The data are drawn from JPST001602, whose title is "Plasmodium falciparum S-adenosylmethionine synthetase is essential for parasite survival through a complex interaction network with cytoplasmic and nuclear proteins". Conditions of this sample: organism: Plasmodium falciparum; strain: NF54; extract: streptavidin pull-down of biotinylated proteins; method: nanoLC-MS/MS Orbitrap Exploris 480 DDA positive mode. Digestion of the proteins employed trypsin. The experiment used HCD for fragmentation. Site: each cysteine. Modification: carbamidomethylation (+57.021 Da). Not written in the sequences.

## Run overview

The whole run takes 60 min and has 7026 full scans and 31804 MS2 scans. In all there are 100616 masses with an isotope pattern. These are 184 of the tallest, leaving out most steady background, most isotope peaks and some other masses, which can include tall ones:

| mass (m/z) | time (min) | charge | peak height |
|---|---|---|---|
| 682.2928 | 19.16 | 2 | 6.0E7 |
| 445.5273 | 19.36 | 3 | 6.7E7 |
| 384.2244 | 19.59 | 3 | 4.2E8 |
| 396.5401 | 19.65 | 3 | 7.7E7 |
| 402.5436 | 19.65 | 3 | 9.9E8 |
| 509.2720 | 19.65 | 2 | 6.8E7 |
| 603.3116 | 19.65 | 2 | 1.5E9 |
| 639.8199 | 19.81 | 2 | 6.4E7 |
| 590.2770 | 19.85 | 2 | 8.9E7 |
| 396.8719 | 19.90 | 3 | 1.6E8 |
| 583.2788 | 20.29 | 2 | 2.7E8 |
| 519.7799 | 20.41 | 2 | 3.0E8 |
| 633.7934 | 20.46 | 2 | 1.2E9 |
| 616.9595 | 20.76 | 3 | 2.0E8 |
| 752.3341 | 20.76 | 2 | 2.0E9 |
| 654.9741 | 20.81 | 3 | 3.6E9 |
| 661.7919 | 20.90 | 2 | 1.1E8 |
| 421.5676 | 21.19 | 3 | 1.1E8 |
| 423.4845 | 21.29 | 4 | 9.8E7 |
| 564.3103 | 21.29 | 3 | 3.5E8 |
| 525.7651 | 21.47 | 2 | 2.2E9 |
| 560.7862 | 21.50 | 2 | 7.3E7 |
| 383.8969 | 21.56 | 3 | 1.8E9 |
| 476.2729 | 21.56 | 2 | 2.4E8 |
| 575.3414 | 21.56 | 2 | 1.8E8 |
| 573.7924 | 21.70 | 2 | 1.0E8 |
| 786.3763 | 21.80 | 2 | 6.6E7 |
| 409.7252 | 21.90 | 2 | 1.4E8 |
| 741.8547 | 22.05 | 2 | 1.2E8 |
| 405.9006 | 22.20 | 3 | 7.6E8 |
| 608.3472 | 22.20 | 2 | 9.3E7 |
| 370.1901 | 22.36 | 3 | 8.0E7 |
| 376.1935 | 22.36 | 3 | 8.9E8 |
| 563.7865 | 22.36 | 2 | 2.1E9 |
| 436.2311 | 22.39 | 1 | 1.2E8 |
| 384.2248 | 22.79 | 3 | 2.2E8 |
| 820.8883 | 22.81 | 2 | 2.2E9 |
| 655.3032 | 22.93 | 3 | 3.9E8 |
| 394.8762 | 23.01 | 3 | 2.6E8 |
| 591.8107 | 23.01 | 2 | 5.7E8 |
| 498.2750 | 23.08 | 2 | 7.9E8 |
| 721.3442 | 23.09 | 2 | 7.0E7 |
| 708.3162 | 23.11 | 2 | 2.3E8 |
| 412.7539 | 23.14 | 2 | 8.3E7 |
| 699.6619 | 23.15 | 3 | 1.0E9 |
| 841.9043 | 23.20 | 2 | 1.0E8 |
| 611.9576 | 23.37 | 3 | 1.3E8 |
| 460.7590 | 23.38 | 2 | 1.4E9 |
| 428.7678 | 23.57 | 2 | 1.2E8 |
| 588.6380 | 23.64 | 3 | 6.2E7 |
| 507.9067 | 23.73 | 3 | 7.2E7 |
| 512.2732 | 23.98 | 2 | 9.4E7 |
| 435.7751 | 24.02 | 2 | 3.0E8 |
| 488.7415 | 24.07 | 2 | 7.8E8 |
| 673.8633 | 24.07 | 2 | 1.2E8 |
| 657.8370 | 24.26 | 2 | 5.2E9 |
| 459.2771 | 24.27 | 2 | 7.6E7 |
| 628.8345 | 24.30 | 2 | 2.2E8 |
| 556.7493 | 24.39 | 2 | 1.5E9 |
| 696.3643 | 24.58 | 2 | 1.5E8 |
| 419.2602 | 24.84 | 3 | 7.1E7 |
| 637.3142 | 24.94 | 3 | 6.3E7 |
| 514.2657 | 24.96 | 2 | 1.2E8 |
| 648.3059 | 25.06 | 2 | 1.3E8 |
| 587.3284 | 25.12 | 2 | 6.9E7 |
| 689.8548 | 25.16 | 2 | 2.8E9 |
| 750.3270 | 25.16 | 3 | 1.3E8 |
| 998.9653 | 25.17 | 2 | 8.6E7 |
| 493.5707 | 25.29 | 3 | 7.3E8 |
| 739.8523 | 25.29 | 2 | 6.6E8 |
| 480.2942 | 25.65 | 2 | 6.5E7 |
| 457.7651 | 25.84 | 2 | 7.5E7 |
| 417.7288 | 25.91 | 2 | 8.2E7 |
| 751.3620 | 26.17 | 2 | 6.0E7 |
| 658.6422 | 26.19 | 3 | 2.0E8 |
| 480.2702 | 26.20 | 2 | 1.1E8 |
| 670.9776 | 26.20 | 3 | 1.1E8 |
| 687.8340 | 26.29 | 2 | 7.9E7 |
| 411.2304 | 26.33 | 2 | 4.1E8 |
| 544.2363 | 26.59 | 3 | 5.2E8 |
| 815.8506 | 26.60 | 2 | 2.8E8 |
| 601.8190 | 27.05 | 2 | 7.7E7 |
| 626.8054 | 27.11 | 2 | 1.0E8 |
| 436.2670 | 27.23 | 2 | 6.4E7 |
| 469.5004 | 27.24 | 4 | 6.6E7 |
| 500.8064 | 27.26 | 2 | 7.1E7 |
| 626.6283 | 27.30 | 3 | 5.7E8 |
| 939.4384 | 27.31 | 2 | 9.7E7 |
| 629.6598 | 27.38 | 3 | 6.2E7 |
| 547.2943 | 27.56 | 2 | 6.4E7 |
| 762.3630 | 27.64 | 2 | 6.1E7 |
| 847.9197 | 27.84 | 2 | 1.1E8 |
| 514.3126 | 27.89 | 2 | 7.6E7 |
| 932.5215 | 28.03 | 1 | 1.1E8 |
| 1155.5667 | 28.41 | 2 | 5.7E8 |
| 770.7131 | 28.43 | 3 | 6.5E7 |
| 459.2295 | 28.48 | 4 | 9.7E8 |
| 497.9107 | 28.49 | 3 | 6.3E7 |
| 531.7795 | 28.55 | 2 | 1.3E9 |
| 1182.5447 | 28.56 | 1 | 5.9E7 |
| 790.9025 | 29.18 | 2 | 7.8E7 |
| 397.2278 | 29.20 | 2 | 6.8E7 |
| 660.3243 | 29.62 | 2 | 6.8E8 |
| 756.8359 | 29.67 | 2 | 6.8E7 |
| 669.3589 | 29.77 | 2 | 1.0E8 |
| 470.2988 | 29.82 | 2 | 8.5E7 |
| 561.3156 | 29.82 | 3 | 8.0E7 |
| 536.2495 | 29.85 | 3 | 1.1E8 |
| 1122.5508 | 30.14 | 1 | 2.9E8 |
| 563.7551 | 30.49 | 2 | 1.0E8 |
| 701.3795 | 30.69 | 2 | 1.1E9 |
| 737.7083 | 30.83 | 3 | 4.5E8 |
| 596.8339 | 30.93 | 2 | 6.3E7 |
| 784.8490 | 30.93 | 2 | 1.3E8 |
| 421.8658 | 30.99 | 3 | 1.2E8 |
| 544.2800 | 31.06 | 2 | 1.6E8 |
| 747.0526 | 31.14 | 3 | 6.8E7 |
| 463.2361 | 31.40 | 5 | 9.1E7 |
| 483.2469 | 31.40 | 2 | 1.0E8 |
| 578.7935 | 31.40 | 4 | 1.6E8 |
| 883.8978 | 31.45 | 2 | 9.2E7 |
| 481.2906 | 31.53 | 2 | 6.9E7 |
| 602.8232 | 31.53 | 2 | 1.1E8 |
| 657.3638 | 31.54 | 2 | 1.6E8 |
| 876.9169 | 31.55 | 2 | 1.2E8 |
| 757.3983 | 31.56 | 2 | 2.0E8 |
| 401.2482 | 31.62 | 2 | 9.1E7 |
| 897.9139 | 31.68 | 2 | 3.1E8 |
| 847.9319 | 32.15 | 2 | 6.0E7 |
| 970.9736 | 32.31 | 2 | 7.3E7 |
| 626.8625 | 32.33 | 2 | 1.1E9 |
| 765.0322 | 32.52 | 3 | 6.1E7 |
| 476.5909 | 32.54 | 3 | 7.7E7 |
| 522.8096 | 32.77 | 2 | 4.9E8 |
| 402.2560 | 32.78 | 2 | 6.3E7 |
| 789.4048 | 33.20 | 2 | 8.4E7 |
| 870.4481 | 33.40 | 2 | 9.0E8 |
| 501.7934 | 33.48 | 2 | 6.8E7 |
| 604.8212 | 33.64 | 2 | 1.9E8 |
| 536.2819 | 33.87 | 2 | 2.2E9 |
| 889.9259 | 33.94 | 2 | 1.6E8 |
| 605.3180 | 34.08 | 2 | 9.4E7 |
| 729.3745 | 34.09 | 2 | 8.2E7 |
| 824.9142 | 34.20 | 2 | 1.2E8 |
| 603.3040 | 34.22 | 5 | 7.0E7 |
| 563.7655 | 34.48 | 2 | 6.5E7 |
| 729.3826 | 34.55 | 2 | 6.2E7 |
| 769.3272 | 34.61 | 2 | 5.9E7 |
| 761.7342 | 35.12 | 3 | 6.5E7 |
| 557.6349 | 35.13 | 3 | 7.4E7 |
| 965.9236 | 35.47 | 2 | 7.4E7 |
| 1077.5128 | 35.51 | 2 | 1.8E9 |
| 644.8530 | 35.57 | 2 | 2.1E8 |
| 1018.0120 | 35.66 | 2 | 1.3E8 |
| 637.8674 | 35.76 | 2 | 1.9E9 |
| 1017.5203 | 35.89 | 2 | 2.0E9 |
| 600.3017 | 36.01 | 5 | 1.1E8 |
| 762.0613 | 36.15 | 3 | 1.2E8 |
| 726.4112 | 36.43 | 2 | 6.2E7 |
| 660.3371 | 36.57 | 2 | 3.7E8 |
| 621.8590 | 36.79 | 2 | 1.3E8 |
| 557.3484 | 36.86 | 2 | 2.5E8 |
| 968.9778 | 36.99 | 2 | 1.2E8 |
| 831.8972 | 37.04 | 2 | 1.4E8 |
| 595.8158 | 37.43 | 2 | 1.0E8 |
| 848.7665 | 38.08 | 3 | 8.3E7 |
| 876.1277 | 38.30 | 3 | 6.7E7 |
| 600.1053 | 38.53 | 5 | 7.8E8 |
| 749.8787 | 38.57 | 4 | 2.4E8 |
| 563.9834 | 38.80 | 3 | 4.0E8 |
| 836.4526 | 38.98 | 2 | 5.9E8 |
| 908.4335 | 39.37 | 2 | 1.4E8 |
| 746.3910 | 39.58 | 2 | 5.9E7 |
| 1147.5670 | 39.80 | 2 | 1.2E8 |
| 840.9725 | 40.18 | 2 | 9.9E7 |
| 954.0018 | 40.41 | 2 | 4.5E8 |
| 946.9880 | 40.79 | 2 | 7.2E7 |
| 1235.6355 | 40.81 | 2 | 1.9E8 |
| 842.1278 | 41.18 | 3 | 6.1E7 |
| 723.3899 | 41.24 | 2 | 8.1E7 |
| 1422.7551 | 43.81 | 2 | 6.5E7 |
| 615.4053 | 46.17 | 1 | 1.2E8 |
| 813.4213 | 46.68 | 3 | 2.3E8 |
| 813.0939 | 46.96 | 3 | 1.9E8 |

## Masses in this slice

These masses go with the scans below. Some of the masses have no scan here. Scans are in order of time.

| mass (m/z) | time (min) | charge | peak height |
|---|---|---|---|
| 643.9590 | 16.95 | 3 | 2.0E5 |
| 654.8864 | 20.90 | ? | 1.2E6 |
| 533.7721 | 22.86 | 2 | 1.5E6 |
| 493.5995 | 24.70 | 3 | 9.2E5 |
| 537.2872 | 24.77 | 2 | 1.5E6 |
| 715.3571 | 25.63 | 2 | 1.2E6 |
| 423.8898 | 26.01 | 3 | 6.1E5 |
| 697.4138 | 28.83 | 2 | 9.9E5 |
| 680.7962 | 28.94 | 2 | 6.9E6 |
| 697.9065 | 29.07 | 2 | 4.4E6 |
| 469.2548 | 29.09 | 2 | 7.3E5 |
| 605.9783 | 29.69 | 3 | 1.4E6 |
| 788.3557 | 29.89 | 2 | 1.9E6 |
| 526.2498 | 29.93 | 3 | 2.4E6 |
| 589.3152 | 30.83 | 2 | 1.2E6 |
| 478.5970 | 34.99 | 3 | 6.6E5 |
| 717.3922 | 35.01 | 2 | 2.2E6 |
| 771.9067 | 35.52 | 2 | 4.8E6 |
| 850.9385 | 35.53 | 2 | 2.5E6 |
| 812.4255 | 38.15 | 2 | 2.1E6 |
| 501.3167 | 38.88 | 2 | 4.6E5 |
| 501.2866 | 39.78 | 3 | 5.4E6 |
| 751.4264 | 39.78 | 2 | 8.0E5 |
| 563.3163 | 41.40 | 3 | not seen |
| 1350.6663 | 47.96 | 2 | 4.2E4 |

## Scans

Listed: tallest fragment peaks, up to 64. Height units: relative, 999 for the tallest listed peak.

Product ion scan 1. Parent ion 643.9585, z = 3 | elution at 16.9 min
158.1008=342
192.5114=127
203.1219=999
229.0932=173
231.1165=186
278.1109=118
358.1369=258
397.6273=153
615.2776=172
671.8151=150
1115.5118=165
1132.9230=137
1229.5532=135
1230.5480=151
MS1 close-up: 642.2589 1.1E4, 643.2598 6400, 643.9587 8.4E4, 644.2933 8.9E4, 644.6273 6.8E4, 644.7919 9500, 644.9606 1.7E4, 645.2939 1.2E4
Labelled peaks:
203.1219 → a2
231.1165 → b2
615.2776 → y10++
1115.5118 → y9
1230.5480 → y10 isotope
671.8151 → y11++
1229.5532 → y10
Proposed peptide: MVNNEINECSNHNNIK
Confidence: 0.90

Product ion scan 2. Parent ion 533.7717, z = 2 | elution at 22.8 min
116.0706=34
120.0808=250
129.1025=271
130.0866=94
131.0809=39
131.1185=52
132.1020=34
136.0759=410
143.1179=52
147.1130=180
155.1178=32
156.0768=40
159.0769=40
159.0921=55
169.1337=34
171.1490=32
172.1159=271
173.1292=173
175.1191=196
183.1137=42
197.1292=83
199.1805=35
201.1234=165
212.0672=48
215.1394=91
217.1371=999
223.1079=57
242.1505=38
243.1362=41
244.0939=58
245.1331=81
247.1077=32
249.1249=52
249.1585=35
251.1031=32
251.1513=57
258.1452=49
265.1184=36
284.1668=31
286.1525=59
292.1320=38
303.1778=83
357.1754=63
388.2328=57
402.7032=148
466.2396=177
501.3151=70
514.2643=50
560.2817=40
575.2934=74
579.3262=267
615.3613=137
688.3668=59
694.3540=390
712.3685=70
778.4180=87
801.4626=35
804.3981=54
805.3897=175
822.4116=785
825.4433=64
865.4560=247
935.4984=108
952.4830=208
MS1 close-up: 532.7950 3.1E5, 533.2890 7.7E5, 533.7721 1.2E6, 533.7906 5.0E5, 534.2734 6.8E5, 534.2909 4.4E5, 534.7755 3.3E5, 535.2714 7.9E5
Labelled peaks:
217.1371 → a2
822.4116 → y6
136.0759 → Y immonium
694.3540 → y5
579.3262 → y4
175.1191 → y1
466.2396 → y3
805.3897 → y6-NH3
402.7032 → y6-H2O++
935.4984 → y7
303.1778 → y2
245.1331 → b2
357.1754 → internal IQD
286.1525 → y2-NH3
244.0939 → internal QD
804.3981 → y6-H2O
242.1505 → internal IQ
292.1320 → internal YQ
Proposed peptide: MIQDLYQR
Confidence: 0.99

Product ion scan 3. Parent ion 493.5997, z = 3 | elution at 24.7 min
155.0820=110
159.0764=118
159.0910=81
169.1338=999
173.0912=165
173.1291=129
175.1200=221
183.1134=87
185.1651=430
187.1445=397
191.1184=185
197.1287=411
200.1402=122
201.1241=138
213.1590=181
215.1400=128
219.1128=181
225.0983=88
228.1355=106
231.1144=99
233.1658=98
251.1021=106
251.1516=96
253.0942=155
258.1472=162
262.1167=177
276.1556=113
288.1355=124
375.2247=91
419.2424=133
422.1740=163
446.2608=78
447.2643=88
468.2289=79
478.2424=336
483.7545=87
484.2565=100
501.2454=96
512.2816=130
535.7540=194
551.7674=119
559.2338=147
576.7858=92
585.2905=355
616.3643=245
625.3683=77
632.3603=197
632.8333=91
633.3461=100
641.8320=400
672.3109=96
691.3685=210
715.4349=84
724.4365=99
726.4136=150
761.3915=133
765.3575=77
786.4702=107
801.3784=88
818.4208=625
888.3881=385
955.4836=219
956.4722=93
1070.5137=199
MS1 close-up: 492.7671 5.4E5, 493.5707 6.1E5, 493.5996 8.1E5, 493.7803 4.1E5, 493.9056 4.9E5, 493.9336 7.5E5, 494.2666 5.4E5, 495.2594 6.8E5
Labelled peaks:
169.1338 → a2
818.4208 → y7
185.1651 → internal VI-CO
197.1287 → b2
641.8320 → y11++
585.2905 → y10++
478.2424 → y8++
175.1200 → y1
955.4836 → y8
691.3685 → y12++
1070.5137 → y9
632.3603 → y5
535.7540 → y9++
213.1590 → internal VI
253.0942 → internal DH
761.3915 → y6
419.2424 → y3
576.7858 → y10-NH3++
632.8333 → y11-H2O++
225.0983 → internal DH-CO
801.3784 → y7-NH3
Proposed peptide: PVIVDHGENVIMR
Confidence: 0.99

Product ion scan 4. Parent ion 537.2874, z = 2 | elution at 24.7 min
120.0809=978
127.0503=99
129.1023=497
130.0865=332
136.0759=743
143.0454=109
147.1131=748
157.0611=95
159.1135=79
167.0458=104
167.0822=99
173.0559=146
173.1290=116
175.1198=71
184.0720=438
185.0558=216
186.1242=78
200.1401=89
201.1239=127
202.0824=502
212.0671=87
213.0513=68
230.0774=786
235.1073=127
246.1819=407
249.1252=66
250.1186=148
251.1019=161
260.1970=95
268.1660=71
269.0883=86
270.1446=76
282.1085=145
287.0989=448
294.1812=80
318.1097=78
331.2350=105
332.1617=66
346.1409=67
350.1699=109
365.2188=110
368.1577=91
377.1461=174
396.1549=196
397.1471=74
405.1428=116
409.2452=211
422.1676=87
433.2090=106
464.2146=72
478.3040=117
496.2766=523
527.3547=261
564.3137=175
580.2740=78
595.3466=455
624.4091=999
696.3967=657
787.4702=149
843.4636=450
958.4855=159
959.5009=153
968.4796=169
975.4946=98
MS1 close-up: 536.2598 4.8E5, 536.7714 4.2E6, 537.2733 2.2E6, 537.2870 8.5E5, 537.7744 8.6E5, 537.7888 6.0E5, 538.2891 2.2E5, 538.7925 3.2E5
Labelled peaks:
624.4091 → y6
147.1131 → y1
136.0759 → Y immonium
129.1023 → y1-H2O
287.0989 → b3
130.0865 → y1-NH3
527.3547 → y5
787.4702 → y7
173.0559 → b2
478.3040 → internal PPVAI
365.2188 → internal PPVA
331.2350 → y3
260.1970 → y2
269.0883 → b3-H2O
294.1812 → internal PPV
268.1660 → internal PVA
Proposed peptide: N[+0.9840]GNYPPVAIK
Confidence: 0.98

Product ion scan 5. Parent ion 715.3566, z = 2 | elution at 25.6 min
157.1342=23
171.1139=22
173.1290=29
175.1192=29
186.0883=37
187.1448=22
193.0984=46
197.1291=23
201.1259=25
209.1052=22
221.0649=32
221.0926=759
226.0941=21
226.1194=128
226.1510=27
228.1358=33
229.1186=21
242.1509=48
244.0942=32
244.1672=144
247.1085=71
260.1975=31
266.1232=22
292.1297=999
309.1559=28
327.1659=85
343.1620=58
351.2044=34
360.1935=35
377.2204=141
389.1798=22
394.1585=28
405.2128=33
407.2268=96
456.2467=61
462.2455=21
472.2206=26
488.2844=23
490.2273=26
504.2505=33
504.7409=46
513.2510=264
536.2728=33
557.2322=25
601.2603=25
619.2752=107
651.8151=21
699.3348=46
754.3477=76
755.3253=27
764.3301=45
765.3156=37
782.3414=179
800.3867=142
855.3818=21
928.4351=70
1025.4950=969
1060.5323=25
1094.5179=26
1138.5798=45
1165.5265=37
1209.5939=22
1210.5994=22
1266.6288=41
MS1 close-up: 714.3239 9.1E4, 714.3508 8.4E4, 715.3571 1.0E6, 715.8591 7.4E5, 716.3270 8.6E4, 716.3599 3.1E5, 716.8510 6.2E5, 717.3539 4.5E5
Labelled peaks:
292.1297 → b3
1025.4950 → y8
221.0926 → b2
513.2510 → y8++
782.3414 → internal PQTYEY
244.1672 → y2
800.3867 → y6
377.2204 → a4
226.1194 → internal PQ
619.2752 → internal PQTYE
407.2268 → y3
327.1659 → internal PQT
928.4351 → y7
242.1509 → internal GAL
699.3348 → y5
193.0984 → a2
504.7409 → y8-NH3++
1138.5798 → y9
1266.6288 → y11
536.2728 → y4
405.2128 → b4
504.2505 → y8-H2O++
309.1559 → internal PQT-H2O
394.1585 → internal TYE
490.2273 → internal PQTY
Proposed peptide: YGALPQTYEYPK
Confidence: 0.99

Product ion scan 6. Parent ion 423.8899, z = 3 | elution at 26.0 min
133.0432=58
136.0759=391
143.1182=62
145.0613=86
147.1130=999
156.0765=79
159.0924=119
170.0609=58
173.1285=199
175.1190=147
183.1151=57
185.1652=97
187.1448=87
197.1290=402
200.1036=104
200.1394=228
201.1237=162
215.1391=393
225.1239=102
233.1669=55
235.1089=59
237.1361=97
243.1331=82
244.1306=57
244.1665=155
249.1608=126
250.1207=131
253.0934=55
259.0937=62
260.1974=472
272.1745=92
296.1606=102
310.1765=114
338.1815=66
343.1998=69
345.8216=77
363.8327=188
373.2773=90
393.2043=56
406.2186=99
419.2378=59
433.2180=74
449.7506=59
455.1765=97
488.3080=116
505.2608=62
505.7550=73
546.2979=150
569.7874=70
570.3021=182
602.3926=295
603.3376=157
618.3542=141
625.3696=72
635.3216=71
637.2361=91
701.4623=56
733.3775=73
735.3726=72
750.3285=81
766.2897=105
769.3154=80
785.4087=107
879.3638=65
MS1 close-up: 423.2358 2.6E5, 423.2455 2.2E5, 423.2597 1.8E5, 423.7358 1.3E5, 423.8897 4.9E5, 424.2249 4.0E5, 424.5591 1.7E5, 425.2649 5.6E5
Labelled peaks:
147.1130 → y1
260.1974 → y2
215.1391 → a2
488.3080 → y4
785.4087 → y6
225.1239 → b2-H2O
373.2773 → y3
187.1448 → y3++
243.1331 → b2
505.7550 → y8-NH3++
625.3696 → y5
569.7874 → y9-H2O++
879.3638 → b7-H2O
505.2608 → y8-H2O++
449.7506 → y7++
133.0432 → C(cam) immonium
393.2043 → y6++
Proposed peptide: LEELCHDLLK
Confidence: 0.99

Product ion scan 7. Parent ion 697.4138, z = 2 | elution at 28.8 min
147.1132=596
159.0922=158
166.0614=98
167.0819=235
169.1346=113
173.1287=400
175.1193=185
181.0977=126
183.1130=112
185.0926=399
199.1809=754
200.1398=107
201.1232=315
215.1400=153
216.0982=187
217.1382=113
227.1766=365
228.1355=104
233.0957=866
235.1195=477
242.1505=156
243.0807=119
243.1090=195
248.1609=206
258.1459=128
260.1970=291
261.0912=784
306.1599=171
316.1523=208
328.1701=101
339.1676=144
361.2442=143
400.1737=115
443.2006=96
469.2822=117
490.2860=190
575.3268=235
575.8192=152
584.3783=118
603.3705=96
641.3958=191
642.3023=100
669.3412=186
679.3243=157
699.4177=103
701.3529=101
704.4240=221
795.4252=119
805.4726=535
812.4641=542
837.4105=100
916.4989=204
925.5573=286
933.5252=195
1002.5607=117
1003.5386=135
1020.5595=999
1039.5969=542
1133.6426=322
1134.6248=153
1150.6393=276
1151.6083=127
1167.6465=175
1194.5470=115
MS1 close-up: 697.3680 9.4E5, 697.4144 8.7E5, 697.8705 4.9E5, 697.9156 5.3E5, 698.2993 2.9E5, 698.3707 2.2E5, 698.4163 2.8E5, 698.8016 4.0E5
Labelled peaks:
199.1809 → a2
147.1132 → y1
1039.5969 → y10
812.4641 → y8
227.1766 → b2
260.1970 → y2
925.5573 → y9
1150.6393 → y11-NH3
641.3958 → y6
1167.6465 → y11
1134.6248 → b11
575.8192 → y11-NH3++
1003.5386 → b10-H2O
795.4252 → y8-NH3
584.3783 → y5
469.2822 → b4
Proposed peptide: ILQNLNGGPNIIK
Confidence: 0.99

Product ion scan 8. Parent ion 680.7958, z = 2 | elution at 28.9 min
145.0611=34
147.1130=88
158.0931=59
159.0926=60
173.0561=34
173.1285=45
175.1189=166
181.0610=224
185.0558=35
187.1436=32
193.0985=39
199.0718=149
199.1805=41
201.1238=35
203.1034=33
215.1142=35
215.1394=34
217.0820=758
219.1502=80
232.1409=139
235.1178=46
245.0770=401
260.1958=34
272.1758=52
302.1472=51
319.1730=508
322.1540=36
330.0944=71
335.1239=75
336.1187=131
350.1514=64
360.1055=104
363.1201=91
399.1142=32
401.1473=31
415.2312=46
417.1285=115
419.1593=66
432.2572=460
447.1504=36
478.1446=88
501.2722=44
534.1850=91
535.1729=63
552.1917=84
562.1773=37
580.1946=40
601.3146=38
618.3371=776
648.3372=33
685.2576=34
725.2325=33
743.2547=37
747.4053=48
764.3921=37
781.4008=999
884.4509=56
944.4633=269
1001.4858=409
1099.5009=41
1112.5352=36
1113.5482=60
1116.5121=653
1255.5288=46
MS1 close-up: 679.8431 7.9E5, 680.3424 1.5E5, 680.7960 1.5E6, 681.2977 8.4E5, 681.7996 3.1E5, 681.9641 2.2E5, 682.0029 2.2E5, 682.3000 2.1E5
Labelled peaks:
781.4008 → y6
618.3371 → y5
217.0820 → a2
1116.5121 → y9
319.1730 → y3
432.2572 → y4
1001.4858 → y8
245.0770 → b2
944.4633 → y7
175.1189 → y1
232.1409 → y2
336.1187 → internal DGY
417.1285 → b4
360.1055 → b3
552.1917 → a5
350.1514 → internal YW
159.0926 → W immonium
158.0931 → y1-NH3
302.1472 → y3-NH3
415.2312 → y4-NH3
173.1285 → internal IS-CO
580.1946 → b5
601.3146 → y5-NH3
743.2547 → b6
562.1773 → b5-H2O
322.1540 → internal YW-CO
215.1142 → y2-NH3
201.1238 → internal IS
145.0611 → internal SG
173.0561 → internal DG
399.1142 → b4-H2O
Proposed peptide: DEDGYYWISGR
Confidence: 0.99

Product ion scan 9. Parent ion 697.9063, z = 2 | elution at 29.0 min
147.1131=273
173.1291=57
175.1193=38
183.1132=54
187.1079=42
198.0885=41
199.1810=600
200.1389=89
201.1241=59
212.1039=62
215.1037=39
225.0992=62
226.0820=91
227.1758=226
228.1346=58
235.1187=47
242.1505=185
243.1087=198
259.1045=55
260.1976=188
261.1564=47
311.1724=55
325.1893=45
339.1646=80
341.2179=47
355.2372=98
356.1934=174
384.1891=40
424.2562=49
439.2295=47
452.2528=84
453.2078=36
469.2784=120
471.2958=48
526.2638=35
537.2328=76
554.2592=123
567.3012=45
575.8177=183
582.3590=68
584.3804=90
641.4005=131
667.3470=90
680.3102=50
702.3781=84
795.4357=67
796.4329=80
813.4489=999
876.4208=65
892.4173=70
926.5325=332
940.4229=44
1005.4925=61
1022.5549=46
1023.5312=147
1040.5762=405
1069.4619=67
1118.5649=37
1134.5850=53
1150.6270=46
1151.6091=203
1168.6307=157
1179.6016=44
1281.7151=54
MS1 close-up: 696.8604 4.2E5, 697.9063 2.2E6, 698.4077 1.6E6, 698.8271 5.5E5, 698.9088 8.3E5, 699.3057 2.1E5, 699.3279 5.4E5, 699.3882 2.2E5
Relative to scan 7, this peptide measures about 0.98 Da heavier. Recurring here: scan 7's b2, b4, y1, y2, y5 and y6. Moved by the same mass: that scan's y8 to 813.4489, y9 to 926.5325, y10 to 1040.5762, y11 to 1168.6307.
Labelled peaks:
813.4489 → y8
199.1810 → a2
1040.5762 → y10
926.5325 → y9
147.1131 → y1
227.1758 → b2
1151.6091 → y11-NH3
243.1087 → internal QN
260.1976 → y2
242.1505 → internal LQ
356.1934 → internal LQN
1168.6307 → y11
641.4005 → y6
469.2784 → b4
355.2372 → b3
584.3804 → y5
200.1389 → internal NL-CO
452.2528 → b4-NH3
582.3590 → b5
212.1039 → internal PN
228.1346 → internal NL
1281.7151 → y12
341.2179 → internal NII
325.1893 → internal PNI
Proposed peptide: ILQNLN[+0.9840]GGPNIIK
Confidence: 0.95

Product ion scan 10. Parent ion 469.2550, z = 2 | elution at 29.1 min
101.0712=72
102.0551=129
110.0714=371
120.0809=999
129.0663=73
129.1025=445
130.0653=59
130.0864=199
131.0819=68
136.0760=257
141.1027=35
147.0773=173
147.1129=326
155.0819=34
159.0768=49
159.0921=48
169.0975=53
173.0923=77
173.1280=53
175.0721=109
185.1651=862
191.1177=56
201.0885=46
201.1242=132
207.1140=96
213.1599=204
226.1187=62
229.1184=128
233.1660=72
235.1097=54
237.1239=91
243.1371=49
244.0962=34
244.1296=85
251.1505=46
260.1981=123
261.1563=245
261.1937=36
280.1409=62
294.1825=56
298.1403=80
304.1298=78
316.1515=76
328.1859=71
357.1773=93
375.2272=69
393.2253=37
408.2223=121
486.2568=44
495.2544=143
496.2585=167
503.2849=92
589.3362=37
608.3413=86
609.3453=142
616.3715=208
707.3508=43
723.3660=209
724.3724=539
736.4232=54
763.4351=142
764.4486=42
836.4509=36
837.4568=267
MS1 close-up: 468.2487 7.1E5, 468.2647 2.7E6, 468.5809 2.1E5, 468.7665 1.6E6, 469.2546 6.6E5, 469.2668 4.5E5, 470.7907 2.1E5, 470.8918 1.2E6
Labelled peaks:
120.0809 → F immonium
129.1025 → y1-H2O
147.1129 → y1
261.1563 → y2
723.3660 → y6
130.0864 → y1-NH3
495.2544 → y4
408.2223 → y3
608.3413 → y5
244.1296 → y2-NH3
298.1403 → internal DIS-H2O
316.1515 → internal DIS
836.4509 → y7
Proposed peptide: TIDISFNK
Confidence: 0.99

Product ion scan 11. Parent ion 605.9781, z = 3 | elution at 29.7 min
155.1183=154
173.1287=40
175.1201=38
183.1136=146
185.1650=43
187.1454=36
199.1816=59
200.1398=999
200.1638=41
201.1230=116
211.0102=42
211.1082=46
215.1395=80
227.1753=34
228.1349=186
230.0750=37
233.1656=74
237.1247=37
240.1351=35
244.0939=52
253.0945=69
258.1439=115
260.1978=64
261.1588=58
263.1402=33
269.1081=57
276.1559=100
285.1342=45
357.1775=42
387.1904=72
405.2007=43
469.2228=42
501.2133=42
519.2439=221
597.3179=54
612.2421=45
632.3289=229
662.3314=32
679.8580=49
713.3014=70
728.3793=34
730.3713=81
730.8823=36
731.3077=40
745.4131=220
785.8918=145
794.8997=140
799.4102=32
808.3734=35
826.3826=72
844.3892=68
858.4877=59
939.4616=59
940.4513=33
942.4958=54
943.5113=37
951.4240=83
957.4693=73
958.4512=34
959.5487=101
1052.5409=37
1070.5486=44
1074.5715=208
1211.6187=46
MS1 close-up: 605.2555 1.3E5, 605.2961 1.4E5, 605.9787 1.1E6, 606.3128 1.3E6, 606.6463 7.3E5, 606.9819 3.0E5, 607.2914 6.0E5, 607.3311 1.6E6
Labelled peaks:
200.1398 → a2
632.3289 → y5
519.2439 → y4
745.4131 → y6
1074.5715 → y9
228.1349 → b2
785.8918 → y13-H2O++
794.8997 → y13++
258.1439 → y2-H2O
959.5487 → y8
276.1559 → y2
730.3713 → y12++
215.1395 → internal TI
387.1904 → y3-H2O
253.0945 → internal HD
858.4877 → y7
199.1816 → internal IL-CO
597.3179 → y10-H2O++
244.0939 → internal NE
679.8580 → y11++
1211.6187 → y10
211.1082 → b2-NH3
285.1342 → internal FH
405.2007 → y3
357.1775 → b3
501.2133 → internal TFHD
187.1454 → internal TI-CO
227.1753 → internal IL
728.3793 → y6-NH3
Proposed peptide: NIETFHDTILLNEEK
Confidence: 0.99

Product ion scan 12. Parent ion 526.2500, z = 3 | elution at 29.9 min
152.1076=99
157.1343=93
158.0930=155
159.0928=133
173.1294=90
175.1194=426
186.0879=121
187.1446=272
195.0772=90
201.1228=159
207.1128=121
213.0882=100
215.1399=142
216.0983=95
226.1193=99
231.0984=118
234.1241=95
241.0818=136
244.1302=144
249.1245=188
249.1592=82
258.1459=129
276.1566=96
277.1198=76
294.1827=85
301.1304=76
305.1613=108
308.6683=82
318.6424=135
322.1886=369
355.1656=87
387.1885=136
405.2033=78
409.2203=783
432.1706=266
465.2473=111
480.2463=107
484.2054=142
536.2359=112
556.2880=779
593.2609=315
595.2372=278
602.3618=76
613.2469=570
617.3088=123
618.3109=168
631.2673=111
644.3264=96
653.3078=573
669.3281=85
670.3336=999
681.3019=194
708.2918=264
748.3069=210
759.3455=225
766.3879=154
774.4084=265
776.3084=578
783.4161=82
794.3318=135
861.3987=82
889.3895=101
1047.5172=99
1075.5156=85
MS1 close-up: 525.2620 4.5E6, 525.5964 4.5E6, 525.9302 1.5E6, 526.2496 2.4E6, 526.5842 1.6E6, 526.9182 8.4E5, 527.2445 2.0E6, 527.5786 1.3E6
Labelled peaks:
670.3336 → y5
409.2203 → y3
556.2880 → y4
776.3084 → b6-H2O
653.3078 → y5-NH3
613.2469 → b5-H2O
175.1194 → y1
322.1886 → y2
158.0930 → y1-NH3
766.3879 → y6-NH3
244.1302 → internal DK
484.2054 → b4-H2O
241.0818 → b2-H2O
258.1459 → internal KE
231.0984 → a2
536.2359 → internal DKEY
305.1613 → y2-NH3
889.3895 → b7-H2O
1075.5156 → y8
783.4161 → y6
Proposed peptide: EEDKEYLNFSFR
Confidence: 0.99

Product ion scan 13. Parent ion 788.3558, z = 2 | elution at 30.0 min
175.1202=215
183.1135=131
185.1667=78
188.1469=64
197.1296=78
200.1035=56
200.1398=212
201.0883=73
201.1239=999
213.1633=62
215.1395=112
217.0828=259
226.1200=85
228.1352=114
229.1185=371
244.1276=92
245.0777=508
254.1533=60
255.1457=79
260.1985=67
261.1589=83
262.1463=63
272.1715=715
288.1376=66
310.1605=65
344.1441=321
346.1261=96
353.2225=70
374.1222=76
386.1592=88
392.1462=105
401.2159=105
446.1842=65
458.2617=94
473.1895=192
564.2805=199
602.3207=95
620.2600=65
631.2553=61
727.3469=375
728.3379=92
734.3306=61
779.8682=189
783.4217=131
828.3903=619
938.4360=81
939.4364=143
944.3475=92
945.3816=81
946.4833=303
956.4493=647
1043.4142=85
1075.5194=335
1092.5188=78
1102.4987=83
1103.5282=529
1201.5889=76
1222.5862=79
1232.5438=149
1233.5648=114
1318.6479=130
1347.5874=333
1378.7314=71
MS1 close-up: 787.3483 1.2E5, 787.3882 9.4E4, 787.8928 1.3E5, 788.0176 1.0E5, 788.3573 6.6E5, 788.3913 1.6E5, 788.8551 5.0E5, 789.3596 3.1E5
Labelled peaks:
201.1239 → a2
272.1715 → y2
956.4493 → y7
828.3903 → y6
1103.5282 → y8
245.0777 → internal DE
727.3469 → y5
229.1185 → b2
1347.5874 → y10
344.1441 → b3
217.0828 → internal DE-CO
175.1202 → y1
564.2805 → y4
473.1895 → b4
1232.5438 → y9
939.4364 → y7-NH3
401.2159 → y3
392.1462 → internal DEF
938.4360 → y7-H2O
255.1457 → y2-NH3
620.2600 → b5
Proposed peptide: DLDEFQTYYEPR
Confidence: 0.99

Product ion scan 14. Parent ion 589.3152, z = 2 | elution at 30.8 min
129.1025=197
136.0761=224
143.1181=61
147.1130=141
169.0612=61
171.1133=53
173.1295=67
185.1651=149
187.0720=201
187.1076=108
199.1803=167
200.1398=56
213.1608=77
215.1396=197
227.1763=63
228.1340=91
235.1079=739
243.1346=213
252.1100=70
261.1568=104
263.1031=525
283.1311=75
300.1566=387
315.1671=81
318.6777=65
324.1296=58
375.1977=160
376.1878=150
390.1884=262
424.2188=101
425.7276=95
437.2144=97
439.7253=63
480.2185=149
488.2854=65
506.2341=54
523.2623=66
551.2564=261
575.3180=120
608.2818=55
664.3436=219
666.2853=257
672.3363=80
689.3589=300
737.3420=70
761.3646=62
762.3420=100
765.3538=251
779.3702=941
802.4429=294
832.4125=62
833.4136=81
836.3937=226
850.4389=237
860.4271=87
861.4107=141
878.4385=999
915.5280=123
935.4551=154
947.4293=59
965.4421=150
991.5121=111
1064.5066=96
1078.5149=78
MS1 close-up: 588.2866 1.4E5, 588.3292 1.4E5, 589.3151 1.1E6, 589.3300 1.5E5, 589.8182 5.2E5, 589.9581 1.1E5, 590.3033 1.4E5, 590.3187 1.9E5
Labelled peaks:
235.1079 → a2
263.1031 → b2
689.3589 → y6
802.4429 → y7
129.1025 → y1-H2O
375.1977 → y3
376.1878 → b3
147.1130 → y1
915.5280 → y8
575.3180 → y5
261.1568 → y2
315.1671 → internal LNS
672.3363 → b6-H2O
488.2854 → y4
Proposed peptide: DFLLNSINNK
Confidence: 0.99

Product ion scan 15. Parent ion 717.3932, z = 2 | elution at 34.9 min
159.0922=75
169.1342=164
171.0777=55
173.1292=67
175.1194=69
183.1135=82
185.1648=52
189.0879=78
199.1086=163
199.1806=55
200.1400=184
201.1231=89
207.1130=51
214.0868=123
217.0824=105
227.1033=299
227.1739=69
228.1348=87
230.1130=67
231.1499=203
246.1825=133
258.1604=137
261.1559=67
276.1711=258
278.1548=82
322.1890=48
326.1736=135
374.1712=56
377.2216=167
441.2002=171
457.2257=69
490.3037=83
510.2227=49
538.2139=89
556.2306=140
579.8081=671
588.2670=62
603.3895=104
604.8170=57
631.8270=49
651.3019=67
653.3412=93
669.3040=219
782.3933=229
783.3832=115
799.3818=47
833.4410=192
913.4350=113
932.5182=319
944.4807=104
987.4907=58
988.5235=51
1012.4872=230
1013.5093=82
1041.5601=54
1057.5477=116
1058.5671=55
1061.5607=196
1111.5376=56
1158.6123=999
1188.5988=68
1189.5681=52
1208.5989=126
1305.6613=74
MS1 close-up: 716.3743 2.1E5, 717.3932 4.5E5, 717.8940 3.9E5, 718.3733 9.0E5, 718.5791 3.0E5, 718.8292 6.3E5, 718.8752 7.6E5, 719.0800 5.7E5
Labelled peaks:
1158.6123 → y10
579.8081 → y10++
932.5182 → y8
227.1033 → internal PE
276.1711 → b2
1061.5607 → y9
833.4410 → y7
441.2002 → internal PEVD
377.2216 → y3
199.1086 → internal PE-CO
258.1604 → b2-H2O
326.1736 → internal PEV
246.1825 → y2
1057.5477 → b9
603.3895 → y5
944.4807 → b8
653.3412 → y11++
490.3037 → y4
1305.6613 → y11
227.1739 → internal LI
1188.5988 → b10
374.1712 → internal FPE
199.1806 → internal LI-CO
Proposed peptide: KFPEVDDLIMVK
Confidence: 0.99

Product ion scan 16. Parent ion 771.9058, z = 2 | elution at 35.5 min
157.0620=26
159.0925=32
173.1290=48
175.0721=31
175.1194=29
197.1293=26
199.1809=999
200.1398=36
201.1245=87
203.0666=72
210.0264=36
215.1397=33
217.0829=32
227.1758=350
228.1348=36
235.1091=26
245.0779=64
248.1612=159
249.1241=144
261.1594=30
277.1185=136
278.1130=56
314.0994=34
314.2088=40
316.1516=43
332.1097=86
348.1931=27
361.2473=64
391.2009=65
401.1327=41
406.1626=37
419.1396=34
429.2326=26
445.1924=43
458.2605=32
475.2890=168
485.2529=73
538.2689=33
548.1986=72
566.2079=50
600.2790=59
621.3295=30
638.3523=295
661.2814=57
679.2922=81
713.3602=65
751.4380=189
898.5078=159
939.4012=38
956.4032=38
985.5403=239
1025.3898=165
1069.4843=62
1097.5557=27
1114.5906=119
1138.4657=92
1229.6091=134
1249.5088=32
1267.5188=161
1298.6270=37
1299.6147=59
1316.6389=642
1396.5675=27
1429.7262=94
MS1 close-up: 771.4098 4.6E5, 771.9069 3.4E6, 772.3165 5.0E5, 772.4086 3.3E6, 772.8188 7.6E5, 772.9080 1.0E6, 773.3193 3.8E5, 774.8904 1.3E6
Labelled peaks:
199.1809 → a2
1316.6389 → y11
227.1758 → b2
638.3523 → y5
985.5403 → y8
751.4380 → y6
475.2890 → y4
248.1612 → y2
898.5078 → y7
1229.6091 → y10
1114.5906 → y9
1429.7262 → y12
201.1245 → internal LS
332.1097 → internal SDE
203.0666 → internal SD
391.2009 → internal IYN
361.2473 → y3
245.0779 → internal DE
1299.6147 → y11-NH3
278.1130 → internal YN
173.1290 → internal LS-CO
445.1924 → internal LSDE
316.1516 → internal LSD
314.2088 → b3
1298.6270 → y11-H2O
228.1348 → internal NI
200.1398 → internal NI-CO
314.0994 → internal SDE-H2O
419.1396 → internal SDES
215.1397 → internal IT
538.2689 → internal FIYN
217.0829 → internal ES
458.2605 → y4-NH3
175.0721 → internal SD-CO
261.1594 → internal FI
621.3295 → y5-NH3
348.1931 → internal SFI
1097.5557 → y9-NH3
197.1293 → internal IT-H2O
235.1091 → internal SF
429.2326 → b4
Proposed peptide: ILSDESFIYNITK
Confidence: 0.99

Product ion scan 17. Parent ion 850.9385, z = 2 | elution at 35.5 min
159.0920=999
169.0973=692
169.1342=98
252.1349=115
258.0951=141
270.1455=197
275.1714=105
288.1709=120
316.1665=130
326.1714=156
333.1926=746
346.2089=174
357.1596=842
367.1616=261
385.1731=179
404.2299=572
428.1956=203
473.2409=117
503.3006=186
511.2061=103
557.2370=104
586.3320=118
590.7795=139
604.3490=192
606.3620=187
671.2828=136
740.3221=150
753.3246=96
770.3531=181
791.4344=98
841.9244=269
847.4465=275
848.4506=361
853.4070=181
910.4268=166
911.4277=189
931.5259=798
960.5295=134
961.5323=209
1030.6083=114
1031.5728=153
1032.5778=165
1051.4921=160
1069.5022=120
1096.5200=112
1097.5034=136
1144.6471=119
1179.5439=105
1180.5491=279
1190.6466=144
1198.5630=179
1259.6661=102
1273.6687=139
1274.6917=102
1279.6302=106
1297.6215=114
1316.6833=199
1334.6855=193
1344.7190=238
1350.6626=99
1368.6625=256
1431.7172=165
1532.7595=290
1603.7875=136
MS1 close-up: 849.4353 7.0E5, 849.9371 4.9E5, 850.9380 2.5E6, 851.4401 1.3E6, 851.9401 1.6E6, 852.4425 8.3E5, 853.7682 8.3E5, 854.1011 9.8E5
Labelled peaks:
357.1596 → b3
931.5259 → y8
841.9244 → parent-H2O++
1344.7190 → y12
428.1956 → b4
606.3620 → y5
770.3531 → b7
346.2089 → y3
326.1714 → internal PID
258.0951 → b2
1273.6687 → y11
671.2828 → b6
1144.6471 → y10
473.2409 → internal PIDF
275.1714 → y2
557.2370 → b5
753.3246 → b7-NH3
Proposed peptide: CPVAENVPIDFLAQK
Confidence: 0.99

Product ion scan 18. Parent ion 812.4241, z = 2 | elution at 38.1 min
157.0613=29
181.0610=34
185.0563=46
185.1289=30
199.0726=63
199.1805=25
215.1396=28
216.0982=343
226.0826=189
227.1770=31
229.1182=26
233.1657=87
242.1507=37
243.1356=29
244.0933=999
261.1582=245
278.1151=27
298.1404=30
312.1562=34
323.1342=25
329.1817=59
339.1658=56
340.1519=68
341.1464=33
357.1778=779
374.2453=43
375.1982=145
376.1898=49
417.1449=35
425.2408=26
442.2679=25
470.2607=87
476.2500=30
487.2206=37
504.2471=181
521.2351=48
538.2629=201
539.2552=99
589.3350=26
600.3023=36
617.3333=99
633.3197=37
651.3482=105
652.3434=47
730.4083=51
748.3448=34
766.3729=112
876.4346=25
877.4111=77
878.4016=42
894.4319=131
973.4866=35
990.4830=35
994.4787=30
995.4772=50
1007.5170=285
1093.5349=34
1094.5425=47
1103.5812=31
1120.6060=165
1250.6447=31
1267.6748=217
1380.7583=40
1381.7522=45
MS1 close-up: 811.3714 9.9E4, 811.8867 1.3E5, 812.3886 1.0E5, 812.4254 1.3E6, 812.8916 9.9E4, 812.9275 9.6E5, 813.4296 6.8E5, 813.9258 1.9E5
Labelled peaks:
244.0933 → b2
357.1778 → b3
216.0982 → a2
1007.5170 → y8
261.1582 → y2
1267.6748 → y10
538.2629 → y4
226.0826 → b2-H2O
504.2471 → b4
1120.6060 → y9
375.1982 → y3
894.4319 → y7
766.3729 → y6
651.3482 → y5
617.3333 → b5
470.2607 → internal ILQD
877.4111 → y7-NH3
340.1519 → b3-NH3
329.1817 → a3
339.1658 → b3-H2O
730.4083 → b6
521.2351 → y4-NH3
1381.7522 → y11 isotope
374.2453 → internal IFI
1380.7583 → y11
487.2206 → b4-NH3
242.1507 → internal LQ
600.3023 → b5-NH3
973.4866 → b8
990.4830 → y8-NH3
1103.5812 → y9-NH3
1250.6447 → y10-NH3
227.1770 → internal IL
476.2500 → a4
243.1356 → internal EI
215.1396 → internal EI-CO
278.1151 → internal YN
589.3350 → a5
229.1182 → internal DI
199.1805 → internal IL-CO
876.4346 → y7-H2O
Proposed peptide: NEIFILQDIYNNK
Confidence: 0.99

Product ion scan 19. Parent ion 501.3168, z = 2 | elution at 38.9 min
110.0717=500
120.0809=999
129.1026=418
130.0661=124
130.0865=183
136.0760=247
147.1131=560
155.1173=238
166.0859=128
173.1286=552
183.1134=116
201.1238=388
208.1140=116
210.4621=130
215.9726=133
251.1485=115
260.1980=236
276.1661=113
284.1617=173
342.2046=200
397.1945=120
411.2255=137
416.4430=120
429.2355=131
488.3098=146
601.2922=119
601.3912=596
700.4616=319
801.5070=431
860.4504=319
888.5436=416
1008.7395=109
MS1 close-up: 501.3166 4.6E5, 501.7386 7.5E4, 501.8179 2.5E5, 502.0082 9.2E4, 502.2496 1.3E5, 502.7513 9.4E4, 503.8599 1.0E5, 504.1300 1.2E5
Labelled peaks:
601.3912 → y5
147.1131 → y1
173.1286 → a2
801.5070 → y7
129.1026 → y1-H2O
888.5436 → y8
201.1238 → b2
700.4616 → y6
260.1980 → y2
342.2046 → internal LDL
130.0865 → y1-NH3
284.1617 → b3-H2O
488.3098 → y4
429.2355 → internal TVLD
183.1134 → b2-H2O
Proposed peptide: LSTVLDLLK
Confidence: 0.99

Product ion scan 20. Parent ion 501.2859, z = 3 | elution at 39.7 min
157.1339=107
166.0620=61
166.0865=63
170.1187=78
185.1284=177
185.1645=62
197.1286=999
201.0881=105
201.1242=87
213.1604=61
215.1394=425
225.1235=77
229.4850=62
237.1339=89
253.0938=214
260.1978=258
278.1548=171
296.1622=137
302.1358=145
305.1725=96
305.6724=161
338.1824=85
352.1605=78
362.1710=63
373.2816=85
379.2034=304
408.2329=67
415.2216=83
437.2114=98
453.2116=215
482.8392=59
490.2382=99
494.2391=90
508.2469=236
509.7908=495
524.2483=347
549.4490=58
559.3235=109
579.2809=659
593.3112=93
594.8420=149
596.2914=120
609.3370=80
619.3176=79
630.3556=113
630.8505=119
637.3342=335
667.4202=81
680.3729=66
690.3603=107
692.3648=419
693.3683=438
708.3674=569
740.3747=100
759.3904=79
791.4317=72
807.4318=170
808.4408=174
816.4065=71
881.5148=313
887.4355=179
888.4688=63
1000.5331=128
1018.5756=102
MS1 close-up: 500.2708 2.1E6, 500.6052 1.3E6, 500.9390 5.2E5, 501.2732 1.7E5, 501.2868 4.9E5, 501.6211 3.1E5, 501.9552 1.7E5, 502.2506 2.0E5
Labelled peaks:
509.7908 → y8++
215.1394 → a2
881.5148 → y7
260.1978 → y2
594.8420 → y10++
296.1622 → b3-H2O
630.3556 → y11++
559.3235 → y9++
1018.5756 → y8
373.2816 → y3
667.4202 → y5
352.1605 → internal VHD
225.1235 → b2-H2O
362.1710 → internal DVF
Proposed peptide: EIAAVHDVFFLIK
Confidence: 0.99
Probable second peptide in the scan: SLHDALAVLAETMK (3+), giving b2 201.1242, y2 278.1548, b3 338.1824, y3 379.2034, b4 453.2116, y4 508.2469, b5 524.2483, y5 579.2809, b6 637.3342, y6 692.3648, b7 708.3674, y7 791.4317, b8 807.4318

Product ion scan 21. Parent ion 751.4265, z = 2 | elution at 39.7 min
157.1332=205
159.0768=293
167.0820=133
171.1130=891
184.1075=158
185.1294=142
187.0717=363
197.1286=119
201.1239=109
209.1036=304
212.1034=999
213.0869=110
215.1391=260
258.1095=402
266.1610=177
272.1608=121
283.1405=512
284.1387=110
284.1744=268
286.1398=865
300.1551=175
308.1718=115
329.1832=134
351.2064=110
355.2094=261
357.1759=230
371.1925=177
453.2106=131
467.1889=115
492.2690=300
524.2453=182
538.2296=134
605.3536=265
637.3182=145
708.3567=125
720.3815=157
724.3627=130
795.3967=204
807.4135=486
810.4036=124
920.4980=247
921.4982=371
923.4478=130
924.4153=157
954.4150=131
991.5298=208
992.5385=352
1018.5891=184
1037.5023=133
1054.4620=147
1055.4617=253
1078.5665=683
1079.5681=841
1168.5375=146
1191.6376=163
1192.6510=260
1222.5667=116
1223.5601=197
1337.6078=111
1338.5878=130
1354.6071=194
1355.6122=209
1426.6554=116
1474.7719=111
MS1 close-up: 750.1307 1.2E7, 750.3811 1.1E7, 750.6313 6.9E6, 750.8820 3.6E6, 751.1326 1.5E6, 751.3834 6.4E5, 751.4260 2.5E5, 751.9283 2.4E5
Labelled peaks:
215.1391 → a2
1018.5891 → y8
Proposed peptide: EIAAVHDVFFLIK
Confidence: 0.60
Probable second peptide in the scan: VADALTNAVAHVDDMPNALSALSDLHAHK (4+), giving b2 171.1130, y2 284.1744, b3 286.1398, y3 355.2094, b4 357.1759, y4 492.2690, y5 605.3536, y6 720.3815, y7 807.4135, y8 920.4980, y9 991.5298, y10 1078.5665

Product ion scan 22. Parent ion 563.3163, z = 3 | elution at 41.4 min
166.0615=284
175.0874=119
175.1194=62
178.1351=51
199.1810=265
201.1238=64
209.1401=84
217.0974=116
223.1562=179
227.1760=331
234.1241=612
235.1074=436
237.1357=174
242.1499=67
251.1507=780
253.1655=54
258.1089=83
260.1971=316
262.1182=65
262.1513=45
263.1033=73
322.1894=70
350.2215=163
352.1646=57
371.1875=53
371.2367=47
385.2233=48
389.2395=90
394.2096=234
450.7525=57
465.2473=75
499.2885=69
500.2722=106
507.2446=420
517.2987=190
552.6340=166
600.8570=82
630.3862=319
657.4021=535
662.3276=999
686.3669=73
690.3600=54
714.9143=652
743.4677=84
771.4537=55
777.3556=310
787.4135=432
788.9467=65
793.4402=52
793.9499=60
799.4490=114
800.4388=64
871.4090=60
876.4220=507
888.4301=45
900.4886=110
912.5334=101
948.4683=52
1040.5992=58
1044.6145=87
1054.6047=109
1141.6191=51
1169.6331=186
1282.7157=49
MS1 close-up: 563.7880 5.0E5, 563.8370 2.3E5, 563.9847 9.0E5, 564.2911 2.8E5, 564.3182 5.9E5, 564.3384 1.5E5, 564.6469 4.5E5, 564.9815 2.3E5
Labelled peaks: no assignments
Proposed peptide: not identified
Some peaks fit a peptide that may have been co-isolated: LHVDPENFR (2+), giving y1 175.1194, b2 251.1507, y2 322.1894, b3 350.2215, b4 465.2473, y5 662.3276, y6 777.3556, y7 876.4220

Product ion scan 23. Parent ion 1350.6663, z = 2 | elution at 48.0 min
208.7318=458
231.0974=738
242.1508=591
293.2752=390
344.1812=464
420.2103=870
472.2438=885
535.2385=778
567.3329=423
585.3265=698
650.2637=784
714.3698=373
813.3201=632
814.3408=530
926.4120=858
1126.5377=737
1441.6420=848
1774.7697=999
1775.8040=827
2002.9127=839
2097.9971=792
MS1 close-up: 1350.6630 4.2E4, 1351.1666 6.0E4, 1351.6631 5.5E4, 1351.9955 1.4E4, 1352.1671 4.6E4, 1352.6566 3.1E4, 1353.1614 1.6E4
Labelled peaks:
472.2438 → b4
420.2103 → y4
926.4120 → y8
2002.9127 → y18
2097.9971 → y19-H2O
650.2637 → y6
535.2385 → y5
231.0974 → b2
1126.5377 → y10
585.3265 → b5
813.3201 → y7
242.1508 → internal LQ
344.1812 → b3
Proposed peptide: TELQLIDITEDGFVSLLYDN[+0.9840]GDTK
Confidence: 0.99

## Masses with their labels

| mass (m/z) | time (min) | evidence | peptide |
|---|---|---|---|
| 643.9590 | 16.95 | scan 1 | MVNNEINECSNHNNIK |
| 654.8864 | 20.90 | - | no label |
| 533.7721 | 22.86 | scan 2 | MIQDLYQR |
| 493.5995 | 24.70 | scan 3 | PVIVDHGENVIMR |
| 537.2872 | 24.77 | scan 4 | N[+0.9840]GNYPPVAIK |
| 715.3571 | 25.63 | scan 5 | YGALPQTYEYPK |
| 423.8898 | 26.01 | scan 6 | LEELCHDLLK |
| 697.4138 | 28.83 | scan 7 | ILQNLNGGPNIIK |
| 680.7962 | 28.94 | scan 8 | DEDGYYWISGR |
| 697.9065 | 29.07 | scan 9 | ILQNLN[+0.9840]GGPNIIK |
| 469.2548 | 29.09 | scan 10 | TIDISFNK |
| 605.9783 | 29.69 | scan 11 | NIETFHDTILLNEEK |
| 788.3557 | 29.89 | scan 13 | DLDEFQTYYEPR |
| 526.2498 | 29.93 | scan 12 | EEDKEYLNFSFR |
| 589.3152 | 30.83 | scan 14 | DFLLNSINNK |
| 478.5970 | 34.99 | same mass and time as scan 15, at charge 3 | KFPEVDDLIMVK |
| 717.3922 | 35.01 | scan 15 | KFPEVDDLIMVK |
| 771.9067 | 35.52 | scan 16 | ILSDESFIYNITK |
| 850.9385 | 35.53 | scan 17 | CPVAENVPIDFLAQK |
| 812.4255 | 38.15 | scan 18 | NEIFILQDIYNNK |
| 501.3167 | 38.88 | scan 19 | LSTVLDLLK |
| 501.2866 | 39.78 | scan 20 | EIAAVHDVFFLIK |
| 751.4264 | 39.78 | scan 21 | EIAAVHDVFFLIK (uncertain) |
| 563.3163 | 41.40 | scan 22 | no label |
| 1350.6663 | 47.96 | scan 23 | TELQLIDITEDGFVSLLYDN[+0.9840]GDTK |